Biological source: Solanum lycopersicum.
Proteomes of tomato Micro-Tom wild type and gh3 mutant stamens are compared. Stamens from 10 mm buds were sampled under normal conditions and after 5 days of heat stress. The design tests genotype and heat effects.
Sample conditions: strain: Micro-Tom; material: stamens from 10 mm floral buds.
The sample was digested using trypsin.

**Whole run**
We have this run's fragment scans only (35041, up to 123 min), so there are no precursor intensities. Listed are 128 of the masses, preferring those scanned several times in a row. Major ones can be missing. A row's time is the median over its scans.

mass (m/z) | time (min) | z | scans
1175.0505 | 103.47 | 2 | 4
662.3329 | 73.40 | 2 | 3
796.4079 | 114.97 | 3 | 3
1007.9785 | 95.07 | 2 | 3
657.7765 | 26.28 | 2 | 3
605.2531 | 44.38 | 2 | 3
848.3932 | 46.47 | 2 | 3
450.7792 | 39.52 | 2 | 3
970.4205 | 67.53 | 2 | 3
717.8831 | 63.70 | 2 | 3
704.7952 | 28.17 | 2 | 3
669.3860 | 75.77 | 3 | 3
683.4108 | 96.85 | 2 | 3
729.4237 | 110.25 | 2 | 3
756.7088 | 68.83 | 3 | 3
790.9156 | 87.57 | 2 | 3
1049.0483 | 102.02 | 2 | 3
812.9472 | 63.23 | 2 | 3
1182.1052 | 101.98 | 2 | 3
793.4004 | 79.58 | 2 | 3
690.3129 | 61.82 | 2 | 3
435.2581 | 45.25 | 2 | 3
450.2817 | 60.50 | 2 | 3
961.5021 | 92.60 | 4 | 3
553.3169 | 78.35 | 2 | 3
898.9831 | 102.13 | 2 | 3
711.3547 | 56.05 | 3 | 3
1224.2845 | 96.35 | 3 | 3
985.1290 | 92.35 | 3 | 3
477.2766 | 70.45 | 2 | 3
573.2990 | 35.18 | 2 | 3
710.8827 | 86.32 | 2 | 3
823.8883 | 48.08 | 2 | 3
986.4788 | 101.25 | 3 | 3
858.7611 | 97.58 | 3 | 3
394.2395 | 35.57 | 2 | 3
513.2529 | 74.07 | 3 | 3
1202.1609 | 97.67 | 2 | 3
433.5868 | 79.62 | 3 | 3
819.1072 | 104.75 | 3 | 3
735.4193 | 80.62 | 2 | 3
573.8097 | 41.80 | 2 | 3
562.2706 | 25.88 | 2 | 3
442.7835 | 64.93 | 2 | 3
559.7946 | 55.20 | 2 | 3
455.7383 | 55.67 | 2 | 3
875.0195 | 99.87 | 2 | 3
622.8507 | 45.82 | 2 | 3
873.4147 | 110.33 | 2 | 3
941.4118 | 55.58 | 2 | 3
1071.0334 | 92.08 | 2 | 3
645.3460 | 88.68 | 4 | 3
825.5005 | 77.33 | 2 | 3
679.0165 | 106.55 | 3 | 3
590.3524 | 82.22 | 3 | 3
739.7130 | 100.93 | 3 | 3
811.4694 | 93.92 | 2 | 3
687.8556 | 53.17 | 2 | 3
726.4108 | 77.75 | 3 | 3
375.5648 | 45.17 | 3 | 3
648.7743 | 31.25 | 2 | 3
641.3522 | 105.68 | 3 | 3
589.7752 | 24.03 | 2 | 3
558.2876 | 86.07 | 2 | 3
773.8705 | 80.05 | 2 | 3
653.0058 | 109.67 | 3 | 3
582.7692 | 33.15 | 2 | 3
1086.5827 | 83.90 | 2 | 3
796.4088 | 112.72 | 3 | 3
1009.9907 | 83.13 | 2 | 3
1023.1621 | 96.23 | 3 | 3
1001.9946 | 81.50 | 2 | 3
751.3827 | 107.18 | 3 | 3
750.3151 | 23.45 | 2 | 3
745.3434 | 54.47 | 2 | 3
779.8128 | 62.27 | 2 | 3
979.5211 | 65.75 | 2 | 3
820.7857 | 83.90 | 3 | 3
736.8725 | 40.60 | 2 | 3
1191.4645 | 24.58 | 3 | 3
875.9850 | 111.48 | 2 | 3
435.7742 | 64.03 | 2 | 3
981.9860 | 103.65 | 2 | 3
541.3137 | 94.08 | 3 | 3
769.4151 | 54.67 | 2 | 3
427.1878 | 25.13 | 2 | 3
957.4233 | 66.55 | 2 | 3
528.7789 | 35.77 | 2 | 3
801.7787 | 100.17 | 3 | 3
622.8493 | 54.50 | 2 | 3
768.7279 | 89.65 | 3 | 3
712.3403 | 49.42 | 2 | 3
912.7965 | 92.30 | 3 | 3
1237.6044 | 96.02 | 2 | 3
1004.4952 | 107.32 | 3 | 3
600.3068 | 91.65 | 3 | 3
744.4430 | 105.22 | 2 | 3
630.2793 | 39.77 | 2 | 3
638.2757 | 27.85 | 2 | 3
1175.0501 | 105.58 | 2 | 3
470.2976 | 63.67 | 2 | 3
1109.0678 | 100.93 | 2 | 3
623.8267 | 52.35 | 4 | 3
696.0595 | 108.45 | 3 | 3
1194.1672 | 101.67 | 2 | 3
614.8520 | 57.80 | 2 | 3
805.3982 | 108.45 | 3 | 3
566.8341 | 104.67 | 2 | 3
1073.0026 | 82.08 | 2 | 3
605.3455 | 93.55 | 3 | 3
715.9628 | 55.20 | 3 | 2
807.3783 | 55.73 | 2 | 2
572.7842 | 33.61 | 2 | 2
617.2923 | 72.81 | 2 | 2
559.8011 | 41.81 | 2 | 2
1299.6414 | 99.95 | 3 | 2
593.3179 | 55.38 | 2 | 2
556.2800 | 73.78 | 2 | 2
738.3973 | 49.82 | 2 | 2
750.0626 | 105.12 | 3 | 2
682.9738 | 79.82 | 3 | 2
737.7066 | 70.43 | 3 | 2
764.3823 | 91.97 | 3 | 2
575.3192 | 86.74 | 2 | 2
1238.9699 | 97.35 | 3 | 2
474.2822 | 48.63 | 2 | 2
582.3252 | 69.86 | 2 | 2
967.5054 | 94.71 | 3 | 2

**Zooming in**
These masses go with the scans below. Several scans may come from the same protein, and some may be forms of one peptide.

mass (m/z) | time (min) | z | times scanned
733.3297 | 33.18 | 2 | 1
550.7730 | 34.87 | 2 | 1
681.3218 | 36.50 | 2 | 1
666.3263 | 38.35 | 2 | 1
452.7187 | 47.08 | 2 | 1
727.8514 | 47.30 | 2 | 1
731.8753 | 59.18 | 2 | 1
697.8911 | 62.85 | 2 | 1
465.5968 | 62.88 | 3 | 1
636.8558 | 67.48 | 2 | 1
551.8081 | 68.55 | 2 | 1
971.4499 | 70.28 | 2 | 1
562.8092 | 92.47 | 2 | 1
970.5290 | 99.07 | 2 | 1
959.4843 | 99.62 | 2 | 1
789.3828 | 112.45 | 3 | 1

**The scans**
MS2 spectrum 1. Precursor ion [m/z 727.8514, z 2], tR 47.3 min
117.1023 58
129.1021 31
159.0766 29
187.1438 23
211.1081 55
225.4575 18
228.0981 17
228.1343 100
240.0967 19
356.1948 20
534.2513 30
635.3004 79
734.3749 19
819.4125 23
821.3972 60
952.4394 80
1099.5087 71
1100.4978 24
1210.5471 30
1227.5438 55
Fragment ions: 1099.5087 y9 | 1227.5438 y11 +GA | 228.1343 b2 +QV | 356.1948 b4 +GA | 1210.5471 y11-17 | 211.1081 b2-17
Match: QVGAVGEHGERC(cam)R 0.30

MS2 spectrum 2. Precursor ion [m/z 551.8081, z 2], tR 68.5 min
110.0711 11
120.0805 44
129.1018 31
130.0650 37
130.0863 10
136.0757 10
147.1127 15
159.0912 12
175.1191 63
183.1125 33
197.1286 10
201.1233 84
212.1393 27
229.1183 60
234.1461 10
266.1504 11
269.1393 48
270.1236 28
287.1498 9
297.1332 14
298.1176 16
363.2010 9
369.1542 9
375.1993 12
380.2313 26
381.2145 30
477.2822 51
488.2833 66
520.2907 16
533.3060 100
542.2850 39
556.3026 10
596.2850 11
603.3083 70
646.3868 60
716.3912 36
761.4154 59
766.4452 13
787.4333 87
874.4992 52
Fragment ions: 175.1191 y1 +R | 533.3060 y5 | 646.3868 y6 +I | 761.4154 y7 +D | 381.2145 y7^2+ | 874.4992 y8 +L | 229.1183 b2 +EV | 201.1233 a2
Match: EVLDIGSLTR 0.90

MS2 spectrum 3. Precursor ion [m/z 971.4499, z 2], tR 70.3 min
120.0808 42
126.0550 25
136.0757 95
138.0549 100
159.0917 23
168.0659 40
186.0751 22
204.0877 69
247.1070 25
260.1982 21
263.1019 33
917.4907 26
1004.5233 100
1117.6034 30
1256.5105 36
Fragment ions: 260.1982 y2 +LK | 917.4907 y9 | 1004.5233 y10 +S | 1117.6034 y11 +I | 263.1019 b2 +FD | 120.0808 imm(F)
Match: FDANGDGM(ox)ISGDELSGVLK via the M+1 peak 0.85

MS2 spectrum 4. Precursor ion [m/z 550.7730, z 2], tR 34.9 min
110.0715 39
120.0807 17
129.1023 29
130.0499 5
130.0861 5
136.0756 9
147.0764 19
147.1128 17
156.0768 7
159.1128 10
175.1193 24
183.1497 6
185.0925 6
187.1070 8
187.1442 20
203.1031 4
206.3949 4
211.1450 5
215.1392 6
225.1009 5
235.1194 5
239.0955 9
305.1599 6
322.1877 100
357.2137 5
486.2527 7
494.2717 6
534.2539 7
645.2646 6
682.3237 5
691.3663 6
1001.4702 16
Fragment ions: 147.0764 y1 +Q | 357.2137 y3 +PI | 494.2717 y4 +H | 1001.4702 y8 | 187.1070 b2 +VS | 130.0499 y1-17 | 159.1128 a2 | 110.0715 imm(H) | 136.0756 imm(Y)
Match: VSEQYHPIQ 0.90

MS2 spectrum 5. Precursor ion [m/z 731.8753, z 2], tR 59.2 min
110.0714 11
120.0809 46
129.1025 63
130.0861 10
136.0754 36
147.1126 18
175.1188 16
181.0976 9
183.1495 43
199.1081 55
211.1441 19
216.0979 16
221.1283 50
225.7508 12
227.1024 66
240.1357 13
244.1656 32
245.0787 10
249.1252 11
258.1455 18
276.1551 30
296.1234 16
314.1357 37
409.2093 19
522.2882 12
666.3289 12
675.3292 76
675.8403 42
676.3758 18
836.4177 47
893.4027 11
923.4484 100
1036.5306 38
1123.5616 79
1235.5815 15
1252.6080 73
Fragment ions: 147.1126 y1 +K | 276.1551 y2 +E | 522.2882 y4 +FV | 836.4177 y7 +GQE | 923.4484 y8 +S | 1036.5306 y9 +L | 1123.5616 y10 +S | 1252.6080 y11 +E | 675.3292 y12^2+ +P | 211.1441 b2 +LP | 129.1025 y1-18 | 130.0861 y1-17 | 258.1455 y2-18 | 1235.5815 y11-17 | 666.3289 y12-18^2+ | 409.2093 b4-18 | 183.1495 a2 | 199.1081 internal PE-28 | 227.1024 internal PE | 296.1234 internal PES-18 | 314.1357 internal PES | 120.0809 imm(F)
Match: LPESLSGQEFVEK 0.99

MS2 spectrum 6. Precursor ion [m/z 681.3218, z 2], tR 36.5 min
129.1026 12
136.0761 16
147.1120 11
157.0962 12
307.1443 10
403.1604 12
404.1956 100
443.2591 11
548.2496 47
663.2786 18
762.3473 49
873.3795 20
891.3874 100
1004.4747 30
Fragment ions: 147.1120 y1 +K | 307.1443 y2 +C(cam) | 404.1956 y3 +P | 548.2496 y5 +GS | 663.2786 y6 +D | 762.3473 y7 +V | 891.3874 y8 +E | 1004.4747 y9 +I | 157.0962 b2 +VG | 873.3795 y8-18 | 129.1026 a2
Match: VGSNIEVDGSPC(cam)K 0.99

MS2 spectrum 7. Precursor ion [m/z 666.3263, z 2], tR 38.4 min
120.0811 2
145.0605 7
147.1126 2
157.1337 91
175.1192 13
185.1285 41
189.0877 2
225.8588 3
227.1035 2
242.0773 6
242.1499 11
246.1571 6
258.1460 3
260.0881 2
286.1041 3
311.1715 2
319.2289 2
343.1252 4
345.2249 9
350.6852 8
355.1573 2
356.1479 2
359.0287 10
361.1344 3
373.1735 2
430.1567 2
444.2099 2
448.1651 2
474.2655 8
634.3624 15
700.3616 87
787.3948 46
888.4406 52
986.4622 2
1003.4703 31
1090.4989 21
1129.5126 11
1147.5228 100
Fragment ions: 175.1192 y1 +R | 246.1571 y2 +A | 345.2249 y3 +V | 474.2655 y4 +E | 700.3616 y6 +PE | 350.6852 y6^2+ | 787.3948 y7 +S | 888.4406 y8 +T | 1003.4703 y9 +D | 1090.4989 y10 +S | 1147.5228 y11 +G | 185.1285 b2 +AL | 242.1499 b3 +G | 444.2099 b5 +SD | 1129.5126 y11-18 | 311.1715 b4-18 | 157.1337 a2 | 145.0605 internal GS | 189.0877 internal TS | 227.1035 internal PE | 242.0773 internal GSD-18 | 258.1460 internal LGS | 260.0881 internal GSD | 356.1479 internal PEE | 361.1344 internal GSDT | 373.1735 internal LGSD
Match: ALGSDTSPEEVAR 0.99

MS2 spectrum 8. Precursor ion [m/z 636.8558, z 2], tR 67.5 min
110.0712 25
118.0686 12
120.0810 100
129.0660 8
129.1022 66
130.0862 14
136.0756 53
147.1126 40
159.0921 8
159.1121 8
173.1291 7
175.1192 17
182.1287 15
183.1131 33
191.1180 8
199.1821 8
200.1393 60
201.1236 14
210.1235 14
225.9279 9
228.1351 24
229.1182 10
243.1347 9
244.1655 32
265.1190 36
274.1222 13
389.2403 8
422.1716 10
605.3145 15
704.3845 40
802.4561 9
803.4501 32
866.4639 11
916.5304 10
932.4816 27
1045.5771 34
Fragment ions: 147.1126 y1 +K | 389.2403 y3 +LE | 605.3145 y5 +TD | 704.3845 y6 +V | 803.4501 y7 +V | 1045.5771 y9 +IE | 228.1351 b2 +QV | 129.1022 y1-18 | 130.0862 y1-17 | 210.1235 b2-18 | 866.4639 b8-18 | 200.1393 a2
Match: QVIEVVTDLEK 0.99

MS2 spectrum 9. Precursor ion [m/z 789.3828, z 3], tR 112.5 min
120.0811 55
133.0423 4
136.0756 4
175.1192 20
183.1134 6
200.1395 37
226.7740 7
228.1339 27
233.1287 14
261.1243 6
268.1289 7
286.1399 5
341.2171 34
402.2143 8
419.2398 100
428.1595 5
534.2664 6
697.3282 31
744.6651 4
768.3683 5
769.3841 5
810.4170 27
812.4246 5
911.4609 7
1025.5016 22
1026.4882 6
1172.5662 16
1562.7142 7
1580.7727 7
Fragment ions: -
Match: unknown

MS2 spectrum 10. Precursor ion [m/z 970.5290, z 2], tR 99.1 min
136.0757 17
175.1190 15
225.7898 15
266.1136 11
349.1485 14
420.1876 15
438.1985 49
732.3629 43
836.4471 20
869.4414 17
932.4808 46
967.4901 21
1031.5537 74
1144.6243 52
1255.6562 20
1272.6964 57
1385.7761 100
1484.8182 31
Fragment ions: 175.1190 y1 +R | 732.3629 y7 | 932.4808 y9 +SL | 1031.5537 y10 +V | 1144.6243 y11 +I | 1272.6964 y12 +Q | 1385.7761 y13 +L | 1255.6562 y12-17 | 266.1136 b3-18 | 438.1985 b5-18
Match: EGPTAVLQIVSLGSELGNR 0.90

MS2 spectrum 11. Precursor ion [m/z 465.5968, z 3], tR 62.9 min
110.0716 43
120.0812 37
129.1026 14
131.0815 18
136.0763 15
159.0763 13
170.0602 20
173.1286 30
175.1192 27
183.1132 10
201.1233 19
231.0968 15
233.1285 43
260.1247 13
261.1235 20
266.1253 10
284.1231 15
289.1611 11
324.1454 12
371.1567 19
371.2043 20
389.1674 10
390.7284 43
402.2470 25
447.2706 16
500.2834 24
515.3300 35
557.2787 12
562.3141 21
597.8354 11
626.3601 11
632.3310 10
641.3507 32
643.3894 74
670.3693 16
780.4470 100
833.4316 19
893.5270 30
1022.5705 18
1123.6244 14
Fragment ions: 175.1192 y1 +R | 289.1611 y2 +N | 402.2470 y3 +L | 515.3300 y4 +I | 643.3894 y5 +Q | 780.4470 y6 +H | 390.7284 y6^2+ | 893.5270 y7 +L | 447.2706 y7^2+ | 1022.5705 y8 +E | 1123.6244 y9 +T | 562.3141 y9^2+ | 597.8354 y10^2+ +A | 641.3507 y11^2+ +S | 201.1233 b2 +IS | 626.3601 y5-17 | 183.1132 b2-18 | 173.1286 a2 | 131.0815 internal SA-28 | 159.0763 internal SA | 231.0968 internal TE | 260.1247 internal SAT | 266.1253 internal HQ | 389.1674 internal SATE | 110.0716 imm(H)
Match: ISATELHQILNR 0.99

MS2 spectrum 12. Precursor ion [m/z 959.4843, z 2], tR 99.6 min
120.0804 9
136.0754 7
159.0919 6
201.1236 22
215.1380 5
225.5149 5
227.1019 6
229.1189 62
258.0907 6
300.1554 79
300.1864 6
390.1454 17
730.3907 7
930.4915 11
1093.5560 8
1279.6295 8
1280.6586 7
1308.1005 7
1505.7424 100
Fragment ions: 730.3907 y6 | 930.4915 y8 +SL | 1093.5560 y9 +Y | 1279.6295 y10 +W | 1505.7424 y12 +PE | 229.1189 b2 +DI | 300.1554 b3 +A | 201.1236 a2 | 227.1019 internal PE | 136.0754 imm(Y) | 159.0919 imm(W)
Match: DIAIPEWYSLAQNELR 0.90

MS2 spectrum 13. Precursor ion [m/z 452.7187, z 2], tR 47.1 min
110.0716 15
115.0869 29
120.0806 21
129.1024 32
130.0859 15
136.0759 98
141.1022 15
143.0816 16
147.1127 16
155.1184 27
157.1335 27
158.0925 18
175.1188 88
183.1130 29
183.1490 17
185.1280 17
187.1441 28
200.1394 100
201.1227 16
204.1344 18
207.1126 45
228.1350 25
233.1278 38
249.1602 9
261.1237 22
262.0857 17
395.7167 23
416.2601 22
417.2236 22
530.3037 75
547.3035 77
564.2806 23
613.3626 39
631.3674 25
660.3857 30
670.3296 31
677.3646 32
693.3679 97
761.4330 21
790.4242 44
Fragment ions: 175.1188 y1 +R | 670.3296 y5 | 158.0925 y1-17 | 207.1126 a2 | 120.0806 imm(F) | 136.0759 imm(Y)
Match: AYNYFAR 0.30

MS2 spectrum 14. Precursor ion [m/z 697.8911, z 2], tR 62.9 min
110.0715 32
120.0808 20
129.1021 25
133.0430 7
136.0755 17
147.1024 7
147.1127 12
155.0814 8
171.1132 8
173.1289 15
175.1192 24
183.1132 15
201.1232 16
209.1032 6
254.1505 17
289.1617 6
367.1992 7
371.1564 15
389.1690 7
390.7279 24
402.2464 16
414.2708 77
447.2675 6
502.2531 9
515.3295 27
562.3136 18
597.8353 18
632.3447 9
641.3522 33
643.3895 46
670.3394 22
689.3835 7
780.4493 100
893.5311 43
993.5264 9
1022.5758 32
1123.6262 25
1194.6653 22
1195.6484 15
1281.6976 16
Same neutral mass as scan 11, at another charge and at about the same time. The peaks in common include scan 11's y6^2+, y7, y7^2+, y8, y9, y9^2+, y10^2+ and y11^2+.
Fragment ions: 175.1192 y1 +R | 289.1617 y2 +N | 402.2464 y3 +L | 515.3295 y4 +I | 643.3895 y5 +Q | 780.4493 y6 +H | 390.7279 y6^2+ | 893.5311 y7 +L | 447.2675 y7^2+ | 1022.5758 y8 +E | 1123.6262 y9 +T | 562.3136 y9^2+ | 1194.6653 y10 +A | 597.8353 y10^2+ | 1281.6976 y11 +S | 641.3522 y11^2+ | 201.1232 b2 +IS | 502.2531 b5 +ATE | 993.5264 b9 | 632.3447 y11-18^2+ | 183.1132 b2-18 | 254.1505 b3-18 | 173.1289 a2 | 689.3835 precursor-17^2+ | 389.1690 internal SATE | 110.0715 imm(H)
Match: ISATELHQILNR 0.99

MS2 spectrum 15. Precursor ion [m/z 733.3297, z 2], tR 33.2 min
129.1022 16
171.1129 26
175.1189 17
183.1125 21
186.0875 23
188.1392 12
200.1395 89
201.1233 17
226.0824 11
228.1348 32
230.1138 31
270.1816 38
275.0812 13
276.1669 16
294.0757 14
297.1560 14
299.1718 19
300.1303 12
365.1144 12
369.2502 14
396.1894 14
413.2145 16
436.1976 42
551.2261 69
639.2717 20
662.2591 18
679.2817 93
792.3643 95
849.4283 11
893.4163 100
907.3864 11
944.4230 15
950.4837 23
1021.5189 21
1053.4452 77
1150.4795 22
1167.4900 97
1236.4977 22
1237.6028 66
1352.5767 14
Fragment ions: 175.1189 y1 +R | 276.1669 y2 +T | 436.1976 y3 +C(cam) | 551.2261 y4 +D | 679.2817 y5 +Q | 792.3643 y6 +L | 893.4163 y7 +T | 1053.4452 y8 +C(cam) | 1167.4900 y9 +N | 1352.5767 y11 +GQ | 171.1129 b2 +LG | 299.1718 b3 +Q | 413.2145 b4 +N | 662.2591 y5-17 | 639.2717 y10-18^2+ | 396.1894 b4-17 | 186.0875 internal GQ | 275.0812 internal NC(cam) | 300.1303 internal GQN
Match: LGQNC(cam)TLQDC(cam)TR 0.99

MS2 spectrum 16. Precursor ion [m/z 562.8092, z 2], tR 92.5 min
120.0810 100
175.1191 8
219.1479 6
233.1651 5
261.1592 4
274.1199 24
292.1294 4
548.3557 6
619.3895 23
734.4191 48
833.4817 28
Fragment ions: 175.1191 y1 +R | 548.3557 y4 +FLL | 619.3895 y5 +A | 734.4191 y6 +D | 833.4817 y7 +V | 292.1294 b3 +GSF | 274.1199 b3-18 | 233.1651 internal FL-28 | 261.1592 internal FL | 120.0810 imm(F)
Match: GSFVDAFLLR 0.99

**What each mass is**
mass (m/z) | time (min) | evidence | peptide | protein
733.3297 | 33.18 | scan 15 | LGQNC(cam)TLQDC(cam)TR | EF-hand domain-containing protein (A0A3Q7H093)
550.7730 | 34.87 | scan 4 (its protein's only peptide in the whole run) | VSEQYHPIQ | THH1/TOM1/TOM3 domain-containing protein (A0A3Q7ER50) (rests on one peptide)
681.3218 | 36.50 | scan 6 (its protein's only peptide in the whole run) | VGSNIEVDGSPC(cam)K | Elongation factor P (A0A3Q7IIJ3) (rests on one peptide)
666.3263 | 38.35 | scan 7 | ALGSDTSPEEVAR | EF-hand domain-containing protein (A0A3Q7H093)
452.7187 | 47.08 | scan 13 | AYNYFAR (only a guess) | L-arabinokinase (A0A3Q7H8W1), if the peptide is right
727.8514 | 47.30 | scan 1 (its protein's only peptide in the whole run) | QVGAVGEHGERC(cam)R (only a guess) | Uncharacterized protein (A0A494G9Y6), if the peptide is right (rests on one peptide)
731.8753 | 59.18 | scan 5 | LPESLSGQEFVEK | L-arabinokinase (A0A3Q7H8W1)
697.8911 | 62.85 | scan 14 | ISATELHQILNR | EF-hand domain-containing protein (A0A3Q7H093)
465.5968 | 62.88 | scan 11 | ISATELHQILNR | EF-hand domain-containing protein (A0A3Q7H093)
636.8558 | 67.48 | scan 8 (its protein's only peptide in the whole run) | QVIEVVTDLEK | Helicase C-terminal domain-containing protein (A0A3Q7FQ47) (rests on one peptide)
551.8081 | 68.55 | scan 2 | EVLDIGSLTR | L-arabinokinase (A0A3Q7H8W1)
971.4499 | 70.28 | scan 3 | FDANGDGM(ox)ISGDELSGVLK via the M+1 peak | EF-hand domain-containing protein (A0A3Q7H093)
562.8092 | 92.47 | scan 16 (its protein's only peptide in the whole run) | GSFVDAFLLR | rps19 (rests on one peptide)
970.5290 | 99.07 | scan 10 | EGPTAVLQIVSLGSELGNR | L-arabinokinase (A0A3Q7H8W1)
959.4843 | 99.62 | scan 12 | DIAIPEWYSLAQNELR | L-arabinokinase (A0A3Q7H8W1)
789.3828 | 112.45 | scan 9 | unassigned | -

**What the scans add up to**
- Scans 2, 5, 10 and 12: 4 peptides of L-arabinokinase (A0A3Q7H8W1). These scans cover residues 408-423, 432-441, 556-574 and 818-830 of its 995 residues. Scan 13 may belong here too.
- Scans 3, 7, 11, 14 and 15: 4 peptides of EF-hand domain-containing protein (A0A3Q7H093). These scans cover residues 25-56 and 106-129 of its 154 residues.